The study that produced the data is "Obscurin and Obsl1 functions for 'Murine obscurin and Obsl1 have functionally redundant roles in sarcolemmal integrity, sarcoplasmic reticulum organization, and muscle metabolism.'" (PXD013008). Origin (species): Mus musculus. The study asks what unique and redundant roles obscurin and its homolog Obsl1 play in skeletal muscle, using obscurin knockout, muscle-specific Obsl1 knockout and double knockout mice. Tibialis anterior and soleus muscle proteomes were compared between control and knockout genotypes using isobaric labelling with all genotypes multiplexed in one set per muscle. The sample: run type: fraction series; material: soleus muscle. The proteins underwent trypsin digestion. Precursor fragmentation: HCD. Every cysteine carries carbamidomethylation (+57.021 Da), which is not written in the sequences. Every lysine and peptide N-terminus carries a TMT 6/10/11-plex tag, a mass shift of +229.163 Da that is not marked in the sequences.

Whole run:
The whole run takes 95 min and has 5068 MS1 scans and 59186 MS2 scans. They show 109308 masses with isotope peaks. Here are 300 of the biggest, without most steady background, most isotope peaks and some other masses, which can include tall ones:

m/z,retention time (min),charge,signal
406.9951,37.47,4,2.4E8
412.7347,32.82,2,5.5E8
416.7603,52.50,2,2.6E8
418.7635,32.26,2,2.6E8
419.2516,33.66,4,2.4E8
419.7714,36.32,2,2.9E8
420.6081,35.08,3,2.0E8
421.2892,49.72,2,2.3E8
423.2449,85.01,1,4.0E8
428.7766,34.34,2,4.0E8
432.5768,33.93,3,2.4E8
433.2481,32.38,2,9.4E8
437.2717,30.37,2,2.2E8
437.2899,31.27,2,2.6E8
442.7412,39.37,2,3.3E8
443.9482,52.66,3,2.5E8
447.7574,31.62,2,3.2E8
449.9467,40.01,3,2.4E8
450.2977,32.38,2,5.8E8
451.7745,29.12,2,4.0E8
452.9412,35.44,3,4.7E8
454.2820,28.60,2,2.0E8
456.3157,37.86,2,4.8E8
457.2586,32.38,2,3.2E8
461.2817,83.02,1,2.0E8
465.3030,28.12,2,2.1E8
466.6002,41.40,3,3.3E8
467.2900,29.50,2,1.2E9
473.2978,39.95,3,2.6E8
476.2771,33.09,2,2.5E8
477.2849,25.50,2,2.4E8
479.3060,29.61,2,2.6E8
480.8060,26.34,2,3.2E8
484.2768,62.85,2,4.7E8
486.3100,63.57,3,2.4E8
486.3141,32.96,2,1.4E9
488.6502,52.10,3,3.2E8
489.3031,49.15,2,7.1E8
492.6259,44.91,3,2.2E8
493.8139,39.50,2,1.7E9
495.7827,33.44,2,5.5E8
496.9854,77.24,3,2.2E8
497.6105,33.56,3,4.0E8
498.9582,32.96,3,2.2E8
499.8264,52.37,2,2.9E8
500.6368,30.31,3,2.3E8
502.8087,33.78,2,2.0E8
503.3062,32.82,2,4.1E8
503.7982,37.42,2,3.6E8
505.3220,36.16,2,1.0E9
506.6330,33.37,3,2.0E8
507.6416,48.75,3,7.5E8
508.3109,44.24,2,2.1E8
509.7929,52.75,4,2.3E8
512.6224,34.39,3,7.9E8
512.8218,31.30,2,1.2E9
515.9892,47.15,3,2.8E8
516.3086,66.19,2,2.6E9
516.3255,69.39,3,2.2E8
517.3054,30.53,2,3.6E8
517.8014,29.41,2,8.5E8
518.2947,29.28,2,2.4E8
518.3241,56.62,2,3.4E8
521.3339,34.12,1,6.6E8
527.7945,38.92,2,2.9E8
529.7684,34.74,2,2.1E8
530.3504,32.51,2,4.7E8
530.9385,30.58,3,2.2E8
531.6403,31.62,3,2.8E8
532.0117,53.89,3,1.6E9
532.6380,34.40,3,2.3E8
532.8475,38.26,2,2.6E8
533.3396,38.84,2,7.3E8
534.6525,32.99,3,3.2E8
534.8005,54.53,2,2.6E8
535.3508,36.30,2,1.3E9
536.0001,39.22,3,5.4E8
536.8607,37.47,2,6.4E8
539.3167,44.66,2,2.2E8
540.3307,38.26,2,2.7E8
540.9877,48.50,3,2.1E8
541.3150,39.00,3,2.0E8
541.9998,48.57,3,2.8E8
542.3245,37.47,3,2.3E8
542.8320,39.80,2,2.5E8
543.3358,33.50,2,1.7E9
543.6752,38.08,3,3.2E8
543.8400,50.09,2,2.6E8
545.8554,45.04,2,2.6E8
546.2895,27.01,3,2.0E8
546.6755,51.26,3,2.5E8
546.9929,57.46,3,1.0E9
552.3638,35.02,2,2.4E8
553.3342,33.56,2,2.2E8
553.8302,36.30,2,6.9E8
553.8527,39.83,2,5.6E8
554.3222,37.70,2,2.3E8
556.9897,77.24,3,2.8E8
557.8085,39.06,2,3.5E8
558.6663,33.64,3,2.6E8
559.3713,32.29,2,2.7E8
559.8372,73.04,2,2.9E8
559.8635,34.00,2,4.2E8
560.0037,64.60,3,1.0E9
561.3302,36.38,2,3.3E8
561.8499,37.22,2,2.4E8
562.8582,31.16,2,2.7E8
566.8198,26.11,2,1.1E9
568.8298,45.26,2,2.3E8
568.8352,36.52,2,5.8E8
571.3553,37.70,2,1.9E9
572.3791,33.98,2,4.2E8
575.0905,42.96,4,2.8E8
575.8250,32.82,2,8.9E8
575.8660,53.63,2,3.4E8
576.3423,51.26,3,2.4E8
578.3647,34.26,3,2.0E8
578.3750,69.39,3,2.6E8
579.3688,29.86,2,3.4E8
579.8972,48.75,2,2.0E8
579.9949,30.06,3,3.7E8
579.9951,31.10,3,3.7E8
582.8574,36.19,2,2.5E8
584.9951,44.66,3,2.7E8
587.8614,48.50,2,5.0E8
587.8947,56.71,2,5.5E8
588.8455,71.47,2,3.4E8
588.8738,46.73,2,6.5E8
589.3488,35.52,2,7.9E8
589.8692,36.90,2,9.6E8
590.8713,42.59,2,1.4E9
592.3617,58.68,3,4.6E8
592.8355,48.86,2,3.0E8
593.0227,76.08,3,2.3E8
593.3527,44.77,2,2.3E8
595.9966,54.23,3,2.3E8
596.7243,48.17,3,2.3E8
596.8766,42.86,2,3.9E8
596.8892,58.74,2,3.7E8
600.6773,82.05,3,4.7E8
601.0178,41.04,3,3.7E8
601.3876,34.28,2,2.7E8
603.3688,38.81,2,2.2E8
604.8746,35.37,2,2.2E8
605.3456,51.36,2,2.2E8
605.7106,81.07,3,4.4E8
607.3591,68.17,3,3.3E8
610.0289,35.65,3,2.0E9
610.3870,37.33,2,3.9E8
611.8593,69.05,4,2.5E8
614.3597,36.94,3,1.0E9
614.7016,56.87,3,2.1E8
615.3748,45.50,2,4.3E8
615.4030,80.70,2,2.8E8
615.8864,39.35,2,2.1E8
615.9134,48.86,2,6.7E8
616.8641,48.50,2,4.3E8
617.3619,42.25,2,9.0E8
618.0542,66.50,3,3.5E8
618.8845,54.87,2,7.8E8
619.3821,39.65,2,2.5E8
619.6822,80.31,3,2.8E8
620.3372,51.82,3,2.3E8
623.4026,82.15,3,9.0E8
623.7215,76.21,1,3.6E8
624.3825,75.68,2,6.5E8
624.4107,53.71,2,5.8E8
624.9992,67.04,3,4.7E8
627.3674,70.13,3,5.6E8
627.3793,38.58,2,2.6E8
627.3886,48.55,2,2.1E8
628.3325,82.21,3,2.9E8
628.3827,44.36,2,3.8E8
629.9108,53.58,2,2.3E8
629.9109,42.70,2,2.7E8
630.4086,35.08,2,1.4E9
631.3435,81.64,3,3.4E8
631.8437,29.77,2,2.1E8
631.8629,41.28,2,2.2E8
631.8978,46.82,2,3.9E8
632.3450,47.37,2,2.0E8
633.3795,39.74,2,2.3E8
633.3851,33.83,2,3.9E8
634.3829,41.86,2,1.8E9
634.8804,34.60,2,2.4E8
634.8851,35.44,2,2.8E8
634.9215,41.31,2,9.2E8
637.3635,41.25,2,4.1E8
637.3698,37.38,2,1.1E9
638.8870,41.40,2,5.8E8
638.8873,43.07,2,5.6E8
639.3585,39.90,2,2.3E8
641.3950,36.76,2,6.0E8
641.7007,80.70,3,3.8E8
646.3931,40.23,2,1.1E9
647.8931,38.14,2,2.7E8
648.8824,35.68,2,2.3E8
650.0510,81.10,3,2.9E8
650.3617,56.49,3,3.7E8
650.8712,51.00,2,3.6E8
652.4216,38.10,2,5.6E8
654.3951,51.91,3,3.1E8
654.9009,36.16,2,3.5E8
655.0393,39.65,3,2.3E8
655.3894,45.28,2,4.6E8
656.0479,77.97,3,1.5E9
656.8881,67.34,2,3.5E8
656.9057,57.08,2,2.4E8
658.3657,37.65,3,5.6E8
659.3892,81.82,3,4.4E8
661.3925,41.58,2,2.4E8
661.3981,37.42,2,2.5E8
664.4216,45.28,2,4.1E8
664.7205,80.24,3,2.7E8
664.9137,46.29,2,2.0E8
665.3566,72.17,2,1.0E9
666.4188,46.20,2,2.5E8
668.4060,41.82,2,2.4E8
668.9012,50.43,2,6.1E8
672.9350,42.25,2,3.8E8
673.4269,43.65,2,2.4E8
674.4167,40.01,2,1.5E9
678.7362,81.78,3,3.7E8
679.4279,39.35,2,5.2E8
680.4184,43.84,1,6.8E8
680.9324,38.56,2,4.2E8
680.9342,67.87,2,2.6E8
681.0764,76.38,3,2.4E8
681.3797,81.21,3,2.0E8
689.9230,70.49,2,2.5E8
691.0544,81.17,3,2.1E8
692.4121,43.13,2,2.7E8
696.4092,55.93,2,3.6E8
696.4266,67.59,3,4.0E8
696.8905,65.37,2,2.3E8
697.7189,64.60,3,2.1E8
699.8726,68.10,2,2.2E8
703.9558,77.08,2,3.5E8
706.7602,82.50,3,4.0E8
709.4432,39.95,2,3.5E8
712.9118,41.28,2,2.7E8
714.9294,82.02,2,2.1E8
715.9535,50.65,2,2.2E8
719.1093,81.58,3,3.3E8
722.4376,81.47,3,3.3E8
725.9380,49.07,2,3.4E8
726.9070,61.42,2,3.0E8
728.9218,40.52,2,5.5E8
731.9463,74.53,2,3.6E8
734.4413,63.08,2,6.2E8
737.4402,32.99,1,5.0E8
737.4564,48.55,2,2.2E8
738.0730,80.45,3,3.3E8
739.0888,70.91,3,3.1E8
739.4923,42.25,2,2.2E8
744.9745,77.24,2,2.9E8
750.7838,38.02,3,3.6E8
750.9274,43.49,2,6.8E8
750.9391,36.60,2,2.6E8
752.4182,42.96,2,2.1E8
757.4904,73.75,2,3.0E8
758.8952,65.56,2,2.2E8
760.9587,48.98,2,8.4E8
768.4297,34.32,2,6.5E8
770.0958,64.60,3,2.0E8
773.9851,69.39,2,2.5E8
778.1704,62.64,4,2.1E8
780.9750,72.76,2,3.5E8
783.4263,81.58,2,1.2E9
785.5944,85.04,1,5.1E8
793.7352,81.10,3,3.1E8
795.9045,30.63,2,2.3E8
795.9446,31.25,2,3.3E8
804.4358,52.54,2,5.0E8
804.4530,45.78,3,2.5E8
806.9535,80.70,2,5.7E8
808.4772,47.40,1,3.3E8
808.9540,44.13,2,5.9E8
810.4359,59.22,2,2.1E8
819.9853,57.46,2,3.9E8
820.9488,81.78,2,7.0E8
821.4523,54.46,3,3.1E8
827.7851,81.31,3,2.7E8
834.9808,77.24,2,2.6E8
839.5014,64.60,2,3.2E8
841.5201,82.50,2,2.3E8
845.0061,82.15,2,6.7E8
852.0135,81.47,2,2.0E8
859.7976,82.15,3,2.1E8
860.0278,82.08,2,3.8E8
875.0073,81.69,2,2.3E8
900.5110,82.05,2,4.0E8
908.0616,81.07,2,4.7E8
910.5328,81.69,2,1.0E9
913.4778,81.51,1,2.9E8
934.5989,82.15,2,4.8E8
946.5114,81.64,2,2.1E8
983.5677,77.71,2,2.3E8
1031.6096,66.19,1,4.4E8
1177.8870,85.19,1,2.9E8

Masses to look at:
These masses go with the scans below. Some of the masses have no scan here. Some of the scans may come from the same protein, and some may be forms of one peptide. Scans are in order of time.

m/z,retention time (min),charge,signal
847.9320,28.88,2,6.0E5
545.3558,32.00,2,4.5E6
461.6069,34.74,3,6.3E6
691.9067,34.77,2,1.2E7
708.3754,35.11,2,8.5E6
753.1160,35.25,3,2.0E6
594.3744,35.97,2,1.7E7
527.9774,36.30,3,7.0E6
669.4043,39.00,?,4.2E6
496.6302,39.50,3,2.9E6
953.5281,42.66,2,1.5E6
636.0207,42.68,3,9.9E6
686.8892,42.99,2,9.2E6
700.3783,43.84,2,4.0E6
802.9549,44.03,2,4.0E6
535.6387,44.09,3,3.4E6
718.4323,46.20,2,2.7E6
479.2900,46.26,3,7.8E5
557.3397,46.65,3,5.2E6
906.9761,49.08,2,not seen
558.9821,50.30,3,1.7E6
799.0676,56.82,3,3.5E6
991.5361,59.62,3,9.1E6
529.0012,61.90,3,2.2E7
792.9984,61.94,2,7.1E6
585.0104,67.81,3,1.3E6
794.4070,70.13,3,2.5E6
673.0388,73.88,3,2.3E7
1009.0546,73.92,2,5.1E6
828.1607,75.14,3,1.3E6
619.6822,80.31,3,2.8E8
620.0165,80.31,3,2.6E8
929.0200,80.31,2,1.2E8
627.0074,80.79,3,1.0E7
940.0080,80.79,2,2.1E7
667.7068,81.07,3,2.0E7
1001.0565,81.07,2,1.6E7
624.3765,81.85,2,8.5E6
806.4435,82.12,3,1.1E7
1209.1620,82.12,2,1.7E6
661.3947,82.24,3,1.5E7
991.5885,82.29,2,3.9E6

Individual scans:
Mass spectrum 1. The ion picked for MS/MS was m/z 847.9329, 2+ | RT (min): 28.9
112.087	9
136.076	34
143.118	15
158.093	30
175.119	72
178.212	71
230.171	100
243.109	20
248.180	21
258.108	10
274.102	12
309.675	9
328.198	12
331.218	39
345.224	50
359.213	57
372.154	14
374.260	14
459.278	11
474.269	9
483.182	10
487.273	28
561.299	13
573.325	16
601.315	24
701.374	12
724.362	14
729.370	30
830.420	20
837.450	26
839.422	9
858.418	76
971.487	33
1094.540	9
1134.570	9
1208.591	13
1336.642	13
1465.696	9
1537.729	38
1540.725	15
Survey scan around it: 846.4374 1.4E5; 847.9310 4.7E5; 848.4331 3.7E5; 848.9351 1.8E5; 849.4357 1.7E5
Fragment matches: {"175.119": "y1", "345.224": "y3", "474.269": "y4", "561.299": "y5", "724.362": "y6", "837.450": "y7", "1094.540": "y9", "1208.591": "y10", "1336.642": "y11", "359.213": "b1", "487.273": "b2", "601.315": "b3", "729.370": "b4", "858.418": "b5", "971.487": "b6", "1134.570": "b7", "158.093": "y1-NH3", "328.198": "y3-NH3", "331.218": "a1", "459.278": "a2", "573.325": "a3", "701.374": "a4", "830.420": "a5", "839.422": "prec-NH3++", "243.109": "internal QN", "258.108": "internal QE", "274.102": "internal SEG", "372.154": "internal NQE", "112.087": "immonium R-NH3", "136.076": "immonium Y", "230.171": "tag ion"}
Candidate: EQNQELYSEGLR (99%)
From: Connector enhancer of kinase suppressor of Ras 1 (Cnksr1, A2A9K7)

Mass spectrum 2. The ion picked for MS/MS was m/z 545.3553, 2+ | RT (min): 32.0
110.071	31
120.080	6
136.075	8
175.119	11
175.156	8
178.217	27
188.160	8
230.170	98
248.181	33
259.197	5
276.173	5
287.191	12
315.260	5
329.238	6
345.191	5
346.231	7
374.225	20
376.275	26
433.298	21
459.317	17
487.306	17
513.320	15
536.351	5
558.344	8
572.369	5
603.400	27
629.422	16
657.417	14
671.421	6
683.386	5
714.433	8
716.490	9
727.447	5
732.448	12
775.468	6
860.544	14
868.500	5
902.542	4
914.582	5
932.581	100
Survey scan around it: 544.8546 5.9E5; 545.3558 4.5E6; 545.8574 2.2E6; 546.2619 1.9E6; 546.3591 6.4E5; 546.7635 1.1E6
Fragment matches: {"376.275": "y1", "433.298": "y2", "603.400": "y4", "716.490": "y5", "287.191": "b1", "374.225": "b2", "487.306": "b3", "657.417": "b5", "714.433": "b6", "259.197": "a1", "346.231": "a2", "459.317": "a3", "629.422": "a5", "536.351": "prec-H2O++", "230.170": "tag ion"}
Candidate: GSIGLGK (95%)
From: Sarcalumenin (Srl, Q7TQ48)

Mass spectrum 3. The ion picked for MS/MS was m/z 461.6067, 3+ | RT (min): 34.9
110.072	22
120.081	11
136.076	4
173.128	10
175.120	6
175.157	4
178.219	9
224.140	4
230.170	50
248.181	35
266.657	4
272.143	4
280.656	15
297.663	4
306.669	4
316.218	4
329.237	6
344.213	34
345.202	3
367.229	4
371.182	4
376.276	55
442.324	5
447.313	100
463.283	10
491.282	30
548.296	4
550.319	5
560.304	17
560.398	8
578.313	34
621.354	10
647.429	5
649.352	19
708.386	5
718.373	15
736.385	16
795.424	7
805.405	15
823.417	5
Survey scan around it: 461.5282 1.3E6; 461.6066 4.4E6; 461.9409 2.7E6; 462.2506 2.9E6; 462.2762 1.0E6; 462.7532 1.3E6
Fragment matches: {"376.276": "y1", "447.313": "y2", "560.398": "y3", "647.429": "y4", "344.213": "b1", "491.282": "b2", "578.313": "b3", "649.352": "b4", "736.385": "b5", "823.417": "b6", "560.304": "b3-H2O", "718.373": "b5-H2O", "805.405": "b6-H2O", "316.218": "a1", "463.283": "a2", "550.319": "a3", "621.354": "a4", "708.386": "a5", "795.424": "a6", "120.081": "immonium F", "230.170": "tag ion"}
Candidate: NFSASSIAK (99%)
From: Triadin (Trdn, E9Q9K5)

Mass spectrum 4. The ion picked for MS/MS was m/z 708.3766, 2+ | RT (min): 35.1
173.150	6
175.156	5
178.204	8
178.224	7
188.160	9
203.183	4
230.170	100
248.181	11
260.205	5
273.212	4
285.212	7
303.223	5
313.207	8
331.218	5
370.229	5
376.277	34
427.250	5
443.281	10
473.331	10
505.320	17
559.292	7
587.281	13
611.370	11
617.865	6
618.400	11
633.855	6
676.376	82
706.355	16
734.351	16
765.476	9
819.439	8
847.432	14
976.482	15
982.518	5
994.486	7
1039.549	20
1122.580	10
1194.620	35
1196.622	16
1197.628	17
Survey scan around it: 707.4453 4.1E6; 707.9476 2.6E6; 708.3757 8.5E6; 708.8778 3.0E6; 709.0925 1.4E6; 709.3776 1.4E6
Fragment matches: {"376.277": "y1", "505.320": "y2", "618.400": "y3", "765.476": "y4", "982.518": "y6", "1039.549": "y7", "370.229": "b2-CH4SO", "427.250": "b3-CH4SO", "587.281": "b4-CH4SO", "734.351": "b5-CH4SO", "847.432": "b6-CH4SO", "976.482": "b7-CH4SO", "676.376": "prec-CH4SO++", "230.170": "tag ion"}
Candidate: M(ox)GGCFLEK (99%)
From: Sarcalumenin (Srl, Q7TQ48)

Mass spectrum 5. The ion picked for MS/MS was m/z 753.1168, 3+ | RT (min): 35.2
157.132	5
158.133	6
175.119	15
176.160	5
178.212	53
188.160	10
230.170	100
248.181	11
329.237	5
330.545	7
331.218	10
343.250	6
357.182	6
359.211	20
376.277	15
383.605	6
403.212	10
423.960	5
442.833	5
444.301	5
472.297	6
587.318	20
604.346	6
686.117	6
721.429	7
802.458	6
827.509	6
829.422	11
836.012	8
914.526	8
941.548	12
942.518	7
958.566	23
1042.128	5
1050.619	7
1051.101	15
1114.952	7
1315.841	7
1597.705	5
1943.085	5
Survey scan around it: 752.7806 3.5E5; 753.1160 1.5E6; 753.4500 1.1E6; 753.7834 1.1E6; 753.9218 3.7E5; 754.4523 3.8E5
Fragment matches: {"175.119": "y1", "403.212": "y3", "958.566": "y6", "1315.841": "y7", "836.012": "y10++", "359.211": "b1", "472.297": "b2", "587.318": "b3", "829.422": "b5", "942.518": "b6", "1042.128": "b12++", "941.548": "y6-NH3", "827.509": "y10-NH3++", "331.218": "a1", "444.301": "a2", "230.170": "tag ion"}
Candidate: ELDQNLKPTKPMR (99%)
From: Phosphoglycerate mutase 2 (Pgam2, O70250)

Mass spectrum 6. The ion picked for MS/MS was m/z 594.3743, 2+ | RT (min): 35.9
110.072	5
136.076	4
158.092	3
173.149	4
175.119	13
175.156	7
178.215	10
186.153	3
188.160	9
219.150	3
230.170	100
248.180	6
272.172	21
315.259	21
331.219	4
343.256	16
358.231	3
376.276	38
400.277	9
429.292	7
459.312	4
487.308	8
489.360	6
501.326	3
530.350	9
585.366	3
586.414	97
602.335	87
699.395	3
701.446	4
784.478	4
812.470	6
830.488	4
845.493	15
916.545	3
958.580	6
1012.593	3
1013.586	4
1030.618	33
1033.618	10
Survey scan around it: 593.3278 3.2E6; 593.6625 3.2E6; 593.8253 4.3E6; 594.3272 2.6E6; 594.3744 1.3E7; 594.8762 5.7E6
Fragment matches: {"376.276": "y1", "489.360": "y2", "586.414": "y3", "701.446": "y4", "845.493": "y6", "343.256": "b1", "400.277": "b2", "487.308": "b3", "602.335": "b4", "699.395": "b5", "812.470": "b6", "315.259": "a1", "459.312": "a3", "784.478": "a6", "585.366": "prec-H2O++", "230.170": "tag ion"}
Candidate: IGSDPLK (99%)
From: Triadin (Trdn, E9Q9K5)

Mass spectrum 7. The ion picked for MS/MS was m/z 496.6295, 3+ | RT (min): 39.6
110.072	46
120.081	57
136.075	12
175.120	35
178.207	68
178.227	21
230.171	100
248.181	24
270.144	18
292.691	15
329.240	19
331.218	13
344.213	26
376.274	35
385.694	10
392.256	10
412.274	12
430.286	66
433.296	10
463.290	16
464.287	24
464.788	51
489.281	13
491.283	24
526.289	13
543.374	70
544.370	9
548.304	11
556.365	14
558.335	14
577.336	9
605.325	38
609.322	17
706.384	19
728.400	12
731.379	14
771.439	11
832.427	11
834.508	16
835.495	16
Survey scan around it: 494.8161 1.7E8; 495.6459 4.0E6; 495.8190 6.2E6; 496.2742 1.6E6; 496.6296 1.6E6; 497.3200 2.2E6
Fragment matches: {"175.120": "y1", "489.281": "y5", "731.379": "y8", "832.427": "y9", "331.218": "b1", "430.286": "b2", "543.374": "b3", "412.274": "b2-H2O", "230.171": "tag ion"}
Candidate: TVLITGANSGLGR (99%)
From: Retinol dehydrogenase 14 (Rdh14, Q9ERI6)

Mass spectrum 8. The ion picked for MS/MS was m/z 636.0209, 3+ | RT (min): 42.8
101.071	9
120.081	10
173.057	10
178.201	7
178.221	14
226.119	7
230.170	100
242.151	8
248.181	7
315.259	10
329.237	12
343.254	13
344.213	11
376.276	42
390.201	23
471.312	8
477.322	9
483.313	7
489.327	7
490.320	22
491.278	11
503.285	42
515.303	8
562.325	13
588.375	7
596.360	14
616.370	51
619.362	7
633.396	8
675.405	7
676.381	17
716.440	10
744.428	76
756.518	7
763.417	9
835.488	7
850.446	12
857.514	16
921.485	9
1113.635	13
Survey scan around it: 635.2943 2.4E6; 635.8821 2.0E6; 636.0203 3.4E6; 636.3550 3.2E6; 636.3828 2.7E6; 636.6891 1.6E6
Fragment matches: {"376.276": "y1", "490.320": "y2", "619.362": "y3", "676.381": "y4", "763.417": "y5", "850.446": "y6", "921.485": "y7", "390.201": "b1", "503.285": "b2", "616.370": "b3", "744.428": "b4", "857.514": "b5", "588.375": "a3", "242.151": "internal LQ", "101.071": "immonium Q", "230.170": "tag ion"}
Candidate: CLLQIQASSGENK (99%)
From: Mitochondrial carnitine/acylcarnitine carrier protein (Slc25a20, Q9Z2Z6)

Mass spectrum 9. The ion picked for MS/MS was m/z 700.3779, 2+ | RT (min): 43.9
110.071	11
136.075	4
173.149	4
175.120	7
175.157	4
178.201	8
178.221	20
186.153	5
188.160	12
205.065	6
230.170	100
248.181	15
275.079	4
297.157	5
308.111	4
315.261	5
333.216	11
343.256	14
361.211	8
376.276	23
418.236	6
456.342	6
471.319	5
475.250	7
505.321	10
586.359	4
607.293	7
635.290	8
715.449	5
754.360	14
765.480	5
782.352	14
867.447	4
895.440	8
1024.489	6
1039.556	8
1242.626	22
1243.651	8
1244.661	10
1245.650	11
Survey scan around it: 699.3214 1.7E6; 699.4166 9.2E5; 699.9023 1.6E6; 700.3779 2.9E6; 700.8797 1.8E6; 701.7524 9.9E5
Relative to scan 4, the neutral mass is about 16.00 Da lighter. Shared peaks include scan 4's y1, y2, y4 and y7.
Fragment matches: {"376.276": "y1", "505.321": "y2", "765.480": "y4", "1039.556": "y7", "361.211": "b1", "418.236": "b2", "475.250": "b3", "635.290": "b4", "782.352": "b5", "895.440": "b6", "1024.489": "b7", "333.216": "a1", "607.293": "a4", "754.360": "a5", "867.447": "a6", "230.170": "tag ion"}
Candidate: MGGCFLEK (99%)
From: Sarcalumenin (Srl, Q7TQ48)

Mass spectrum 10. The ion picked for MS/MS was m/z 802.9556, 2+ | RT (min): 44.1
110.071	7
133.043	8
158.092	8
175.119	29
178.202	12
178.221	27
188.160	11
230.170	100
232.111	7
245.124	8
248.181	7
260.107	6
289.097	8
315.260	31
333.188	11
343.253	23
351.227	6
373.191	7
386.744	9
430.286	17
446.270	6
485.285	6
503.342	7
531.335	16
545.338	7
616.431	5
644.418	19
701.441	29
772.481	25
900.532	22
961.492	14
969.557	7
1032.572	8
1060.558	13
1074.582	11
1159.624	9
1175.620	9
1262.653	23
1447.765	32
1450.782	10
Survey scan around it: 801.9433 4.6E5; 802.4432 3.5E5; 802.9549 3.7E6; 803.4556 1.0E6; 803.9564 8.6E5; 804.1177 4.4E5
Fragment matches: {"175.119": "y1", "333.188": "y3", "446.270": "y4", "545.338": "y5", "961.492": "y9", "1074.582": "y10", "1175.620": "y11", "1262.653": "y12", "343.253": "b1", "430.286": "b2", "531.335": "b3", "644.418": "b4", "701.441": "b5", "772.481": "b6", "900.532": "b7", "1060.558": "b8", "1159.624": "b9", "158.092": "y1-NH3", "245.124": "y2-NH3", "315.260": "a1", "503.342": "a3", "1032.572": "a8", "232.111": "internal CV-CO", "260.107": "internal CV", "289.097": "internal QC", "373.191": "internal CVI", "133.043": "immonium C(cam)", "230.170": "tag ion"}
Candidate: LSTLGAQCVIASR (99%)
From: 2,4-dienoyl-CoA reductase [(3E)-enoyl-CoA-producing], mitochondrial (Decr1, Q9CQ62)

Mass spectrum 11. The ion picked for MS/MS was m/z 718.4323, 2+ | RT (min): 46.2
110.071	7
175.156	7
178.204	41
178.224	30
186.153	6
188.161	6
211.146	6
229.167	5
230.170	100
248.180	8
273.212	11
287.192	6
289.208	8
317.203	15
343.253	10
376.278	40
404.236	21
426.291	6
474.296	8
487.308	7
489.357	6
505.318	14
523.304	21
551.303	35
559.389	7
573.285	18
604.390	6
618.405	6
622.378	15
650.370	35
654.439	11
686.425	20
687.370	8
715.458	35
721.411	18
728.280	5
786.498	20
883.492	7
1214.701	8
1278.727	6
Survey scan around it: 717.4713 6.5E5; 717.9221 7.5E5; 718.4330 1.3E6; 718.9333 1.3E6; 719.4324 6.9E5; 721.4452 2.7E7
Fragment matches: {"376.278": "y1", "505.318": "y2", "618.405": "y3", "715.458": "y4", "786.498": "y5", "317.203": "b1", "404.236": "b2", "551.303": "b3", "650.370": "b4", "721.411": "b5", "487.308": "y2-H2O", "289.208": "a1", "523.304": "a3", "622.378": "a4", "211.146": "internal PL", "230.170": "tag ion"}
Candidate: SSFVAPLEK (99%)
From: Pigment epithelium-derived factor (Serpinf1, P97298)

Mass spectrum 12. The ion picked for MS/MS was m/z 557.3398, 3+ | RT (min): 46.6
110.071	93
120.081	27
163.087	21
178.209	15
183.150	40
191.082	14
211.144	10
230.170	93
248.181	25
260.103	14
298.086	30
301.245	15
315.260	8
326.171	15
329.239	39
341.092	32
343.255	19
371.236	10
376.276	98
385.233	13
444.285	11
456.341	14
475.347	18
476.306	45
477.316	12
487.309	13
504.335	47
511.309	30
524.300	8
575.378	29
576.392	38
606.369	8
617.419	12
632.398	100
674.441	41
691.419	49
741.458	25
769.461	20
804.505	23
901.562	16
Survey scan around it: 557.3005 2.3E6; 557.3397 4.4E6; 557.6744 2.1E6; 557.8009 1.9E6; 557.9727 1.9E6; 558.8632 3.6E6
Fragment matches: {"376.276": "y1", "475.347": "y2", "576.392": "y3", "691.419": "y4", "804.505": "y5", "901.562": "y6", "329.239": "b1", "476.306": "b2", "575.378": "b3", "632.398": "b4", "769.461": "b5", "385.233": "b5++", "301.245": "a1", "741.458": "a5", "183.150": "internal PL-CO", "211.144": "internal PL", "326.171": "internal PLD", "110.071": "immonium H", "120.081": "immonium F", "230.170": "tag ion"}
Candidate: VFVGHPLDTVK (99%)
From: Mitochondrial carnitine/acylcarnitine carrier protein (Slc25a20, Q9Z2Z6)

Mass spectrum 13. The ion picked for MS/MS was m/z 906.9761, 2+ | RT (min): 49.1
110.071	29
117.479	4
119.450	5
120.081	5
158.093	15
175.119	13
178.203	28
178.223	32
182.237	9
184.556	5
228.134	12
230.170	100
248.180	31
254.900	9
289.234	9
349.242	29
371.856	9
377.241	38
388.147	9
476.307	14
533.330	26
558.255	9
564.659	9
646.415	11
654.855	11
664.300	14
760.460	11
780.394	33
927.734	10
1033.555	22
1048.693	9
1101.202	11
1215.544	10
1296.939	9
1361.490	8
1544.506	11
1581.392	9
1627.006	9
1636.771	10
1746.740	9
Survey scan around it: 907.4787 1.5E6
Fragment matches: {"175.119": "y1", "780.394": "y7", "377.241": "b1", "476.307": "b2", "533.330": "b3", "646.415": "b4", "760.460": "b5", "1033.555": "b8", "158.093": "y1-NH3", "349.242": "a1", "388.147": "internal NASD", "120.081": "immonium F", "230.170": "tag ion"}
Candidate: FVGINASDINYSAGR (99%)
From: Prostaglandin reductase-3 (Ptgr3, Q8BGC4)

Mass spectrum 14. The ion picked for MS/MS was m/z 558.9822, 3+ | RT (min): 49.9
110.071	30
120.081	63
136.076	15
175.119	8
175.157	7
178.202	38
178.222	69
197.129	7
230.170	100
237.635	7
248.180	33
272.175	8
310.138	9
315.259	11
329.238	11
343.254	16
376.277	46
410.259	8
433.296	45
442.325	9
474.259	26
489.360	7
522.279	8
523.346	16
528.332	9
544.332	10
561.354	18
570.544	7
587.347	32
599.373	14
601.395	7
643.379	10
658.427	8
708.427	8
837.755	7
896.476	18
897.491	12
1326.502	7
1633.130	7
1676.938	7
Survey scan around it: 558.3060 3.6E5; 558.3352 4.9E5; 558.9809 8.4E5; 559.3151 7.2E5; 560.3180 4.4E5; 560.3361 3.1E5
Fragment matches: {"376.277": "y1", "433.296": "y2", "561.354": "y3", "708.427": "y4", "474.259": "b2", "587.347": "b3", "896.476": "b6", "544.332": "y3-NH3", "410.259": "b2-CH4SO", "523.346": "b3-CH4SO", "310.138": "internal PPD", "120.081": "immonium F", "230.170": "tag ion"}
Candidate: PM(ox)LPPDAFQGK (95%)
From: 2,4-dienoyl-CoA reductase [(3E)-enoyl-CoA-producing], mitochondrial (Decr1, Q9CQ62)

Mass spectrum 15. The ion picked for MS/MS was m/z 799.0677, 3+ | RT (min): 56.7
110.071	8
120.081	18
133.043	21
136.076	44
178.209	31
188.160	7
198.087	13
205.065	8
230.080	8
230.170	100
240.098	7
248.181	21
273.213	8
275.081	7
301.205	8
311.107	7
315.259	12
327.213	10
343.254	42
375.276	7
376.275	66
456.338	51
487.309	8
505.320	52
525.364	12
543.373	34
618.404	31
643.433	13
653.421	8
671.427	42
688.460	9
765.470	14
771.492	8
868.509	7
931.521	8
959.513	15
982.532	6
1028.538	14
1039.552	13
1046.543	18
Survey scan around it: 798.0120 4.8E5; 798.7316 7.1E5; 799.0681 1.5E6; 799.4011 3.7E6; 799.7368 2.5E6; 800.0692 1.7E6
Against scan 4, this peptide measures about 979.44 Da heavier. The peaks in common include that scan's y1, y2, y3, y4, y6 and y7.
Fragment matches: {"376.275": "y1", "505.320": "y2", "618.404": "y3", "765.470": "y4", "982.532": "y6", "1039.552": "y7", "343.254": "b1", "456.338": "b2", "543.373": "b3", "671.427": "b4", "959.513": "b6", "1046.543": "b7", "487.309": "y2-H2O", "525.364": "b3-H2O", "653.421": "b4-H2O", "1028.538": "b7-H2O", "315.259": "a1", "643.433": "a4", "931.521": "a6", "205.065": "internal M(ox)G", "275.081": "internal GGC", "311.107": "internal YM(ox)", "120.081": "immonium F", "133.043": "immonium C(cam)", "136.076": "immonium Y", "230.170": "tag ion"}
Candidate: LLSQQCSYM(ox)GGCFLEK (99%)
From: Sarcalumenin (Srl, Q7TQ48)

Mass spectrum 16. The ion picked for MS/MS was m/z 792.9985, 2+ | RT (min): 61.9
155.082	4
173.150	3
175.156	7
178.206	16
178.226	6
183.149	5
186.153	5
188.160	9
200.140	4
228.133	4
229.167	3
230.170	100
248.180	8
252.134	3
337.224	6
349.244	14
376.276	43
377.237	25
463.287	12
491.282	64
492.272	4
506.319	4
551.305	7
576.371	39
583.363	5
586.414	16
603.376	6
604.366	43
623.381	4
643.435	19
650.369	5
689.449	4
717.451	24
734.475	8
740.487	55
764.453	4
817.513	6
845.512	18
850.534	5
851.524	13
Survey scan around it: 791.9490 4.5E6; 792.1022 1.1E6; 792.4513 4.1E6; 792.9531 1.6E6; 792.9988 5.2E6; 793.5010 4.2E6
Fragment matches: {"376.276": "y1", "586.414": "y3", "643.435": "y4", "740.487": "y5", "377.237": "b1", "491.282": "b2", "604.366": "b3", "717.451": "b4", "845.512": "b5", "851.524": "y6-NH3", "349.244": "a1", "463.287": "a2", "576.371": "a3", "817.513": "a5", "155.082": "internal PG", "200.140": "internal NI-CO", "228.133": "internal NI", "252.134": "internal PGP", "230.170": "tag ion"}
Candidate: FNIIQPGPIK (99%)
From: 2,4-dienoyl-CoA reductase [(3E)-enoyl-CoA-producing], mitochondrial (Decr1, Q9CQ62)

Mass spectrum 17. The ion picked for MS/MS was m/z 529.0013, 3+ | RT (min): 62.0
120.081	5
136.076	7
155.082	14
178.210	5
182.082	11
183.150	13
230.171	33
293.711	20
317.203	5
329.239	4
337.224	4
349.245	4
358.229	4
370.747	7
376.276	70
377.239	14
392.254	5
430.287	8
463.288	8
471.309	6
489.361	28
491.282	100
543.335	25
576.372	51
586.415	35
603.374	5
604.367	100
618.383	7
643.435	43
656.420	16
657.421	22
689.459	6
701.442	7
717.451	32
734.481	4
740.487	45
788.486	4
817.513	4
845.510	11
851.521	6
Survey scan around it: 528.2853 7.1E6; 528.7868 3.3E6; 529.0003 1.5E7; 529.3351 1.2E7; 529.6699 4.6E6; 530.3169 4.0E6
Same neutral mass as scan 16, at another charge and at about the same time. Recurring here: that scan's b2, b3, b4, b5, y1, y3, y4 and y5.
Fragment matches: {"376.276": "y1", "489.361": "y2", "586.415": "y3", "293.711": "y3++", "643.435": "y4", "740.487": "y5", "370.747": "y5++", "377.239": "b1", "491.282": "b2", "604.367": "b3", "717.451": "b4", "845.510": "b5", "851.521": "y6-NH3", "349.245": "a1", "463.288": "a2", "576.372": "a3", "689.459": "a4", "817.513": "a5", "155.082": "internal PG", "120.081": "immonium F", "230.171": "tag ion"}
Candidate: FNIIQPGPIK (99%)
From: 2,4-dienoyl-CoA reductase [(3E)-enoyl-CoA-producing], mitochondrial (Decr1, Q9CQ62)

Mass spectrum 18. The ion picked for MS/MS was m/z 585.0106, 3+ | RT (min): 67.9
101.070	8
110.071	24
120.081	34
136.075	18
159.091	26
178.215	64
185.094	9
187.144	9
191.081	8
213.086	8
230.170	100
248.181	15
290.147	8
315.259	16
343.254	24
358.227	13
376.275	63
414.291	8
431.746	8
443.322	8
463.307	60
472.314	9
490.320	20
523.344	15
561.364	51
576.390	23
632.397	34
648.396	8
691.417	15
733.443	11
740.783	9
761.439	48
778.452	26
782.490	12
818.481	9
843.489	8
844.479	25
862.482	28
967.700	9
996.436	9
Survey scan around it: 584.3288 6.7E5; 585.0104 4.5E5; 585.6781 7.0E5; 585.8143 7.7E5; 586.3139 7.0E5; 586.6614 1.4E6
Fragment matches: {"376.275": "y1", "463.307": "y2", "576.390": "y3", "691.417": "y4", "778.452": "y5", "343.254": "b1", "490.320": "b2", "561.364": "b3", "632.397": "b4", "761.439": "b5", "862.482": "b6", "472.314": "b2-H2O", "844.479": "b6-H2O", "315.259": "a1", "733.443": "a5", "290.147": "internal FAA", "120.081": "immonium F", "230.170": "tag ion"}
Candidate: IFAAETLSDLSK (99%)
From: Connector enhancer of kinase suppressor of Ras 1 (Cnksr1, A2A9K7)

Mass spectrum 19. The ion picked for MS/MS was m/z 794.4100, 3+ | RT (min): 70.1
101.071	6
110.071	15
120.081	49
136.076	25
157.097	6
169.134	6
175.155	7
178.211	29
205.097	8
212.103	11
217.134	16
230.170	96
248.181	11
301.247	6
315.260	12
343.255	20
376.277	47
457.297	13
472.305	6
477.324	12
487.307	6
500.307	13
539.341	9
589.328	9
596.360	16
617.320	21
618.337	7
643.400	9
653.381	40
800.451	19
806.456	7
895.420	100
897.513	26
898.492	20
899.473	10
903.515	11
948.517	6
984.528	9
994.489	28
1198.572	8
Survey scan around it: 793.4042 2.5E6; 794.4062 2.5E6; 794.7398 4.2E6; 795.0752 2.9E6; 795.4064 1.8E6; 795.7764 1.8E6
Fragment matches: {"376.277": "y1", "539.341": "y2", "596.360": "y3", "653.381": "y4", "800.451": "y5", "897.513": "y6", "984.528": "y7", "343.255": "b1", "457.297": "b2", "895.420": "b5", "994.489": "b6", "1198.572": "b8", "315.260": "a1", "589.328": "a3", "205.097": "internal FG", "101.071": "immonium Q", "120.081": "immonium F", "136.076": "immonium Y", "230.170": "tag ion"}
Candidate: INCYDVFGAQSPFGGYK (90%)
From: Aldehyde dehydrogenase, mitochondrial (Aldh2, P47738)

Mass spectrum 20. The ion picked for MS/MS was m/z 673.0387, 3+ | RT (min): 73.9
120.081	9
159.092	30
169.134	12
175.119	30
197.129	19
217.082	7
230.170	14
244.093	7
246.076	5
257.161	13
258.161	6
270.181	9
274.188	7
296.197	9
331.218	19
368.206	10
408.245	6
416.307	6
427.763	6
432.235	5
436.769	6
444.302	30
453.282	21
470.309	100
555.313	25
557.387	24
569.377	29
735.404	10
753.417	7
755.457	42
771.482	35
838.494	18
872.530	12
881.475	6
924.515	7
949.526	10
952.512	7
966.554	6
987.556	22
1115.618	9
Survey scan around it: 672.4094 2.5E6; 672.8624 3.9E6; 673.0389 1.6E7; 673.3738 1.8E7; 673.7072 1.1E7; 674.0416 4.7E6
Fragment matches: {"175.119": "y1", "274.188": "y2", "470.309": "y4", "569.377": "y5", "755.457": "y6", "331.218": "b1", "444.302": "b2", "557.387": "b3", "771.482": "b5", "872.530": "b6", "987.556": "b7", "1115.618": "b8", "257.161": "y2-NH3", "453.282": "y4-NH3", "838.494": "y7-CH4SO", "966.554": "y8-CH4SO", "416.307": "a2", "169.134": "internal VP-CO", "197.129": "internal VP", "217.082": "internal TD", "244.093": "internal DQ", "296.197": "internal VPV", "159.092": "immonium W", "230.170": "tag ion"}
Candidate: TILDVTDQM(ox)WVPVVR (98%)
From: Phosphoglycerate mutase 2 (Pgam2, O70250)

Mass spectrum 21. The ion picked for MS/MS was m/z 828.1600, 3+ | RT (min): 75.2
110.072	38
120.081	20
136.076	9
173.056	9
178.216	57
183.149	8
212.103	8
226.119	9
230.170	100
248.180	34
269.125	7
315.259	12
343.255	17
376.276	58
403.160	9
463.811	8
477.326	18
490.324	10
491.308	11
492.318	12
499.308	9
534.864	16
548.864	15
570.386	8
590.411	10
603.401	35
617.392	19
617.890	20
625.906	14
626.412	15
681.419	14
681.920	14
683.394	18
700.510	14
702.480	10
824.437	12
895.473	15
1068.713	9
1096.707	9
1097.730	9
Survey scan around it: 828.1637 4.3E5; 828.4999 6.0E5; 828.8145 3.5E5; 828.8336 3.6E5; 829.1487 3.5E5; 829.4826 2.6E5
Fragment matches: {"376.276": "y1", "491.308": "y2", "824.437": "y5", "895.473": "y6", "343.255": "b1", "700.510": "b2", "463.811": "b4++", "492.318": "b5++", "1096.707": "b6", "548.864": "b6++", "617.392": "b7++", "681.419": "b8++", "315.259": "a1", "1068.713": "a6", "110.072": "immonium H", "120.081": "immonium F", "230.170": "tag ion", "617.890": "b7++ 13C", "681.920": "b8++ 13C"}
Candidate: LKPEGLHQLLAGFEDK (99%)
From: Inosine triphosphate pyrophosphatase (Itpa, Q9D892)

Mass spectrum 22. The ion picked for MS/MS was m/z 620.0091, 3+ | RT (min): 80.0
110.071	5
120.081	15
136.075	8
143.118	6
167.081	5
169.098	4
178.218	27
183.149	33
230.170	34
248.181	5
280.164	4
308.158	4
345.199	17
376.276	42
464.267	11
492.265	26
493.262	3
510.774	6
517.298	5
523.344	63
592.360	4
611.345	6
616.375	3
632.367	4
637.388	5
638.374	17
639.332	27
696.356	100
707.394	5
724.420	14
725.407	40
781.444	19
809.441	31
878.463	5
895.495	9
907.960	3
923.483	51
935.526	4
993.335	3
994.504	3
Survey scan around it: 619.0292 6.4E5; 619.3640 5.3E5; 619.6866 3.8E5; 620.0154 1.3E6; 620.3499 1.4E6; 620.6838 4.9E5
Fragment matches: {"376.276": "y1", "523.344": "y2", "638.374": "y3", "725.407": "y4", "935.526": "y6", "345.199": "b1", "492.265": "b2", "639.332": "b3", "696.356": "b4", "809.441": "b5", "923.483": "b6", "707.394": "y4-H2O", "464.267": "a2", "611.345": "a3", "781.444": "a5", "120.081": "immonium F", "230.170": "tag ion"}
Candidate: DFFGINPISN(deam)FK (95%)
From: Sarcalumenin (Srl, Q7TQ48)

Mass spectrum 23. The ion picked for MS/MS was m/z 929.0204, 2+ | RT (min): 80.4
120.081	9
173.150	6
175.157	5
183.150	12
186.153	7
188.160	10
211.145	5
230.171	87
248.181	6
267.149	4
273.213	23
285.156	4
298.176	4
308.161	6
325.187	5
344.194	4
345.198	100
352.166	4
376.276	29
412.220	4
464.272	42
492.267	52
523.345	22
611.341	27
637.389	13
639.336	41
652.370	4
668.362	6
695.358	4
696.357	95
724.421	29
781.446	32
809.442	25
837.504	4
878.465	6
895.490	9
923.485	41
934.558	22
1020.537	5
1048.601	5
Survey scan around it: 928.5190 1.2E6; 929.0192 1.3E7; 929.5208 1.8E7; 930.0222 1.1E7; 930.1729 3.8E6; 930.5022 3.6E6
Against scan 22, the neutral mass is about 0.98 Da lighter. The peaks in common include that scan's b1, b2, b3, b4, b5, b6, y1 and y2. Moved by the same mass: scan 22's y3 to 637.389, y4 to 724.421, y6 to 934.558.
Fragment matches: {"376.276": "y1", "523.345": "y2", "637.389": "y3", "724.421": "y4", "837.504": "y5", "934.558": "y6", "1048.601": "y7", "345.198": "b1", "492.267": "b2", "639.336": "b3", "696.357": "b4", "809.442": "b5", "923.485": "b6", "1020.537": "b7", "464.272": "a2", "611.341": "a3", "668.362": "a4", "781.446": "a5", "895.490": "a6", "183.150": "internal PI-CO", "211.145": "internal PI", "285.156": "internal GIN", "298.176": "internal PIS", "325.187": "internal INP", "352.166": "internal FFG", "412.220": "internal NPIS", "120.081": "immonium F", "230.171": "tag ion"}
Candidate: DFFGINPISNFK (99%)
From: Sarcalumenin (Srl, Q7TQ48)

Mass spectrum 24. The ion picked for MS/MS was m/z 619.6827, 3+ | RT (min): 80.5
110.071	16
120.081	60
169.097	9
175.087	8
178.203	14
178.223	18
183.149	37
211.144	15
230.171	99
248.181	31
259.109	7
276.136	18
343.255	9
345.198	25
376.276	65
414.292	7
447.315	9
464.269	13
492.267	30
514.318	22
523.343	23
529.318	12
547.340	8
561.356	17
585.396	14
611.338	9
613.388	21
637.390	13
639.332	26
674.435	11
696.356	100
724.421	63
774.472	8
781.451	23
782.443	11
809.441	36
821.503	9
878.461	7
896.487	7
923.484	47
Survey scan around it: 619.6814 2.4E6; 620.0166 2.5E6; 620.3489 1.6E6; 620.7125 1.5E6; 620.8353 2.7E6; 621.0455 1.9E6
The same neutral mass as scan 23, in a different charge state and at about the same time. Shared peaks include scan 23's b3, b4, b5, b6, y1, y2, y3 and y4.
Fragment matches: {"376.276": "y1", "523.343": "y2", "637.390": "y3", "724.421": "y4", "345.198": "b1", "492.267": "b2", "639.332": "b3", "696.356": "b4", "809.441": "b5", "923.484": "b6", "464.269": "a2", "611.338": "a3", "781.451": "a5", "183.149": "internal PI-CO", "211.144": "internal PI", "120.081": "immonium F", "230.171": "tag ion"}
Candidate: DFFGINPISNFK (99%)
From: Sarcalumenin (Srl, Q7TQ48)

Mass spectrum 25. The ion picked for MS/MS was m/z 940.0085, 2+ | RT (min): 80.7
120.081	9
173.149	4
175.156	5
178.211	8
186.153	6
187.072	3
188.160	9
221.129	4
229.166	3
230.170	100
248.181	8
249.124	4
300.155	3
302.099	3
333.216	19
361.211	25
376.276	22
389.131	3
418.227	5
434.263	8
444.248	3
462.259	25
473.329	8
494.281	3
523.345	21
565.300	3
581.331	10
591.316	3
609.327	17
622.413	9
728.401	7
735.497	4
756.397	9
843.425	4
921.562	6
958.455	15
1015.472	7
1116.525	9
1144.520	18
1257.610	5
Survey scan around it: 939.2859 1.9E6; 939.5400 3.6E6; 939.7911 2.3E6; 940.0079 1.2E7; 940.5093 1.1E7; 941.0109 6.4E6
Fragment matches: {"376.276": "y1", "523.345": "y2", "622.413": "y3", "735.497": "y4", "921.562": "y6", "361.211": "b1", "462.259": "b2", "609.327": "b3", "756.397": "b4", "843.425": "b5", "958.455": "b6", "1015.472": "b7", "1144.520": "b8", "1257.610": "b9", "444.248": "b2-H2O", "591.316": "b3-H2O", "333.216": "a1", "434.263": "a2", "581.331": "a3", "728.401": "a4", "1116.525": "a8", "187.072": "internal GE", "221.129": "internal TF-CO", "249.124": "internal TF", "300.155": "internal GEL", "302.099": "internal DGE", "389.131": "internal SDGE", "120.081": "immonium F", "230.170": "tag ion"}
Candidate: MTFFSDGELVFK (99%)
From: Sarcalumenin (Srl, Q7TQ48)

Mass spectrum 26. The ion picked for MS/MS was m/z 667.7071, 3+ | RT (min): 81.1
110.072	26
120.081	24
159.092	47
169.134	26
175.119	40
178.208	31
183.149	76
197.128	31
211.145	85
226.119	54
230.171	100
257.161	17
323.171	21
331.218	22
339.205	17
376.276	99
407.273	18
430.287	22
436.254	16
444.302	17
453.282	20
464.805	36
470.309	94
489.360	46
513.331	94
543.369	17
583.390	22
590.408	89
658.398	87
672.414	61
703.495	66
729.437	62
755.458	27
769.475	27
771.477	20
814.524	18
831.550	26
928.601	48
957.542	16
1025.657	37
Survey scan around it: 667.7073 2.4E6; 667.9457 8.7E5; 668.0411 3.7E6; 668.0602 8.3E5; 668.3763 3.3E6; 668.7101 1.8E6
Compared with scan 20, this peptide measures about 15.99 Da lighter. Shared peaks include scan 20's b1, b2, b5, y1, y4 and y6.
Fragment matches: {"175.119": "y1", "470.309": "y4", "755.458": "y6", "331.218": "b1", "444.302": "b2", "672.414": "b4", "771.477": "b5", "257.161": "y2-NH3", "453.282": "y4-NH3", "159.092": "immonium W", "230.171": "tag ion"}
Candidate: TILDVTDQMWVPVVR (99%)
From: Phosphoglycerate mutase 2 (Pgam2, O70250)

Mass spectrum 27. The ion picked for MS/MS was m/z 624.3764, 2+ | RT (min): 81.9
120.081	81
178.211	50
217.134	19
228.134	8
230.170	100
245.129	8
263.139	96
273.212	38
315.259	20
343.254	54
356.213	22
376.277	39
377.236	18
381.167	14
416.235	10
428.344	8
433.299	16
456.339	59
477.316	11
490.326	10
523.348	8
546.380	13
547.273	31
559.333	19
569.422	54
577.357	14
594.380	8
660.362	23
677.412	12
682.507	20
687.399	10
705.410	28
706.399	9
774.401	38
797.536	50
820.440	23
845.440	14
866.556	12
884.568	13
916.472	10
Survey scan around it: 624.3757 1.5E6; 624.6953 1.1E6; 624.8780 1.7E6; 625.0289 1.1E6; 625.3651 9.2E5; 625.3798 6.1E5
Fragment matches: {"263.139": "y2", "343.254": "b1", "456.339": "b2", "569.422": "b3", "682.507": "b4", "797.536": "b5", "884.568": "b6", "245.129": "y2-H2O", "774.401": "y7-H2O", "866.556": "b6-H2O", "315.259": "a1", "428.344": "a2", "120.081": "immonium F", "230.170": "tag ion"}
Candidate: LILLDSTPF (99%)
From: Serine hydrolase-like protein (Serhl, Q9EPB5)

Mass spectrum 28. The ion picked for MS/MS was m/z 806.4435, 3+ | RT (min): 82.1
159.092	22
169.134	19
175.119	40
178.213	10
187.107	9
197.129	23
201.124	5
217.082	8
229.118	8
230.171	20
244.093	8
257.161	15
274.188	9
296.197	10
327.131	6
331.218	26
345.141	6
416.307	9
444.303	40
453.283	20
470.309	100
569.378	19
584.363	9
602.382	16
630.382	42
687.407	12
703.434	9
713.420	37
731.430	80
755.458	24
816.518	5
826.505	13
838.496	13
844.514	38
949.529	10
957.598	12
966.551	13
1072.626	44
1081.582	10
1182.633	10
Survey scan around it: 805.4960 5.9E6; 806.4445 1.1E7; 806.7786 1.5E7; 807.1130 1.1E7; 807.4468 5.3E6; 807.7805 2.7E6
Relative to scan 20, this peptide measures about 400.21 Da heavier. Shared peaks include that scan's b1, b2, y1, y2, y4, y5 and y6. Shifted by that mass: scan 20's b3 to 957.598 (b6 here).
Fragment matches: {"175.119": "y1", "274.188": "y2", "470.309": "y4", "569.378": "y5", "755.458": "y6", "331.218": "b1", "444.303": "b2", "630.382": "b3", "731.430": "b4", "844.514": "b5", "957.598": "b6", "1072.626": "b7", "257.161": "y2-NH3", "453.283": "y4-NH3", "838.496": "y7-CH4SO", "966.551": "y8-CH4SO", "1081.582": "y9-CH4SO", "1182.633": "y10-CH4SO", "713.420": "b4-H2O", "826.505": "b5-H2O", "416.307": "a2", "602.382": "a3", "703.434": "a4", "816.518": "a5", "169.134": "internal VP-CO", "197.129": "internal VP", "201.124": "internal VT", "217.082": "internal TD", "229.118": "internal LD", "244.093": "internal DQ", "296.197": "internal VPV", "327.131": "internal TDQ-H2O", "345.141": "internal TDQ", "159.092": "immonium W", "230.171": "tag ion"}
Candidate: TLWTILDVTDQM(ox)WVPVVR (99%)
From: Phosphoglycerate mutase 2 (Pgam2, O70250)

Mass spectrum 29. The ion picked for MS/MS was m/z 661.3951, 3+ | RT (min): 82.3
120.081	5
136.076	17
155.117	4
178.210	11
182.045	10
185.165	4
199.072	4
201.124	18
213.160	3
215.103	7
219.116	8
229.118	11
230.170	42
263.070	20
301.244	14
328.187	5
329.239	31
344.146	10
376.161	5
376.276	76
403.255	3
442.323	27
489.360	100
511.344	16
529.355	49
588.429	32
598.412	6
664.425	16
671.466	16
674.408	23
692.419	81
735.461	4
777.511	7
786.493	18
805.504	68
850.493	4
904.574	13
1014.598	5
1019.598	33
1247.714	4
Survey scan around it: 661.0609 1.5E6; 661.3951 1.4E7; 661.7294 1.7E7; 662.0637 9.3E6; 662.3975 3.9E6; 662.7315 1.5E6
Fragment matches: {"376.276": "y1", "489.360": "y2", "588.429": "y3", "735.461": "y4", "850.493": "y5", "329.239": "b1", "442.323": "b2", "529.355": "b3", "692.419": "b4", "805.504": "b5", "904.574": "b6", "1019.598": "b7", "1247.714": "b9", "671.466": "y4-CH4SO", "786.493": "y5-CH4SO", "1014.598": "y7-CH4SO", "511.344": "b3-H2O", "674.408": "b4-H2O", "301.244": "a1", "664.425": "a4", "777.511": "a5", "185.165": "internal LV-CO", "201.124": "internal IS", "213.160": "internal LV", "215.103": "internal VD", "229.118": "internal DL", "263.070": "internal DM(ox)", "328.187": "internal LVD", "344.146": "internal DLD", "136.076": "immonium Y", "230.170": "tag ion"}
Candidate: VISYLVDLDM(ox)VLK (99%)
From: Aldehyde dehydrogenase, mitochondrial (Aldh2, P47738)

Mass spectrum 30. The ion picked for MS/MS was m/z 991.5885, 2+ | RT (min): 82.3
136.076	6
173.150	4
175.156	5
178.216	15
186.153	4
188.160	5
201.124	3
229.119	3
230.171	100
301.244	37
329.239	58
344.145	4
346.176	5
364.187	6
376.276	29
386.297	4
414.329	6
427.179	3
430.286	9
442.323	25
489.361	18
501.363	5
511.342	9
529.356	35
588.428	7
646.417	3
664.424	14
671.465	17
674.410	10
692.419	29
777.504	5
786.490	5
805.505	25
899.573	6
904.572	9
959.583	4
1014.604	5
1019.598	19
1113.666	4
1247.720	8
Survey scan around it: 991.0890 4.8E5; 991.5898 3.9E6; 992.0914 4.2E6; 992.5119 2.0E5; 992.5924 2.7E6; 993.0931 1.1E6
Same neutral mass as scan 29, in a different charge state and at about the same time. Shared peaks include that scan's b4, b5, b6, b7, b9, y1, y2 and y3.
Fragment matches: {"376.276": "y1", "489.361": "y2", "588.428": "y3", "329.239": "b1", "442.323": "b2", "529.356": "b3", "692.419": "b4", "805.505": "b5", "904.572": "b6", "1019.598": "b7", "1247.720": "b9", "671.465": "y4-CH4SO", "786.490": "y5-CH4SO", "899.573": "y6-CH4SO", "1014.604": "y7-CH4SO", "511.342": "b3-H2O", "674.410": "b4-H2O", "301.244": "a1", "414.329": "a2", "501.363": "a3", "664.424": "a4", "777.504": "a5", "959.583": "prec-CH4SO++", "201.124": "internal IS", "229.119": "internal DL", "344.145": "internal DLD", "346.176": "internal ISY-H2O", "364.187": "internal ISY", "136.076": "immonium Y", "230.171": "tag ion"}
Candidate: VISYLVDLDM(ox)VLK (99%)
From: Aldehyde dehydrogenase, mitochondrial (Aldh2, P47738)

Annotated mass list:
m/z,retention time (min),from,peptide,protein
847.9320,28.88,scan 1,EQNQELYSEGLR,Cnksr1
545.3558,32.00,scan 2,GSIGLGK,Srl
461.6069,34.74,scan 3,NFSASSIAK,Trdn
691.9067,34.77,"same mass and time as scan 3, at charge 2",NFSASSIAK,Trdn
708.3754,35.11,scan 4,M(ox)GGCFLEK,Srl
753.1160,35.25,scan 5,ELDQNLKPTKPMR,Pgam2
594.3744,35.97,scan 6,IGSDPLK,Trdn
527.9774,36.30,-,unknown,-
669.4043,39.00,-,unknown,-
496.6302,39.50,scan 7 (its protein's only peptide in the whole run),TVLITGANSGLGR,Rdh14 (rests on one peptide)
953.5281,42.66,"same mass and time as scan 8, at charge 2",CLLQIQASSGENK,Slc25a20
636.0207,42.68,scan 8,CLLQIQASSGENK,Slc25a20
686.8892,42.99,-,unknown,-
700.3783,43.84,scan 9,MGGCFLEK,Srl
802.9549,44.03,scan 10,LSTLGAQCVIASR,Decr1
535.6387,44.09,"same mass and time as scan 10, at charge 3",LSTLGAQCVIASR,Decr1
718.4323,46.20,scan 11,SSFVAPLEK,Serpinf1
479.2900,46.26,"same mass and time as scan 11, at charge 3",SSFVAPLEK,Serpinf1
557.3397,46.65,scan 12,VFVGHPLDTVK,Slc25a20
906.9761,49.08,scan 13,FVGINASDINYSAGR,Ptgr3
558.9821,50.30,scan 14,PM(ox)LPPDAFQGK,Decr1
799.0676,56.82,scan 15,LLSQQCSYM(ox)GGCFLEK,Srl
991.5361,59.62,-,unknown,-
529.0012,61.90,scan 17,FNIIQPGPIK,Decr1
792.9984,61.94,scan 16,FNIIQPGPIK,Decr1
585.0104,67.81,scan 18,IFAAETLSDLSK,Cnksr1
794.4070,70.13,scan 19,INCYDVFGAQSPFGGYK,Aldh2
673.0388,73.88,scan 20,TILDVTDQM(ox)WVPVVR,Pgam2
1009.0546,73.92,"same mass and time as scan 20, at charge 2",TILDVTDQM(ox)WVPVVR,Pgam2
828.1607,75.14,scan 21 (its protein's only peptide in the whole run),LKPEGLHQLLAGFEDK,Itpa (rests on one peptide)
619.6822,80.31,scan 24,DFFGINPISNFK,Srl
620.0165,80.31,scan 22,DFFGINPISN(deam)FK,Srl
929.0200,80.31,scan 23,DFFGINPISNFK,Srl
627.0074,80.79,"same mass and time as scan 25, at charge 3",MTFFSDGELVFK,Srl
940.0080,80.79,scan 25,MTFFSDGELVFK,Srl
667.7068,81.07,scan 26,TILDVTDQMWVPVVR,Pgam2
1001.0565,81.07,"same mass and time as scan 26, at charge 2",TILDVTDQMWVPVVR,Pgam2
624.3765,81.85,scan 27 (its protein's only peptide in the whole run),LILLDSTPF,Serhl (rests on one peptide)
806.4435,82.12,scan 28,TLWTILDVTDQM(ox)WVPVVR,Pgam2
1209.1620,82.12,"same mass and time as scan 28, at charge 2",TLWTILDVTDQM(ox)WVPVVR,Pgam2
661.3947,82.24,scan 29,VISYLVDLDM(ox)VLK,Aldh2
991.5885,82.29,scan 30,VISYLVDLDM(ox)VLK,Aldh2

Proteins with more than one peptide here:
- Scans 1 and 18: 2 peptides of Connector enhancer of kinase suppressor of Ras 1 (Cnksr1, A2A9K7). These scans cover residues 465-476 and 639-650 of its 700 residues.
- Scans 2, 4, 9, 15, 22, 23, 24 and 25: 5 peptides of Sarcalumenin (Srl, Q7TQ48). These scans cover residues 357-368, 402-429 and 443-449 of its 472 residues.
- Scans 3 and 6: 2 peptides of Triadin (Trdn, E9Q9K5). These scans cover residues 75-90 of its 693 residues.
- Scans 5, 20, 26 and 28: 3 peptides of Phosphoglycerate mutase 2 (Pgam2, O70250). These scans cover residues 66-83 and 219-231 of its 253 residues.
- Scans 8 and 12: 2 peptides of Mitochondrial carnitine/acylcarnitine carrier protein (Slc25a20, Q9Z2Z6). These scans cover residues 25-35 and 136-148 of its 301 residues.
- Scans 10, 14, 16 and 17: 3 peptides of 2,4-dienoyl-CoA reductase [(3E)-enoyl-CoA-producing], mitochondrial (Decr1, Q9CQ62). These scans cover residues 50-60, 79-91 and 235-244 of its 335 residues.
- Scans 19, 29 and 30: 2 peptides of Aldehyde dehydrogenase, mitochondrial (Aldh2, P47738). These scans cover residues 134-146 and 472-488 of its 519 residues.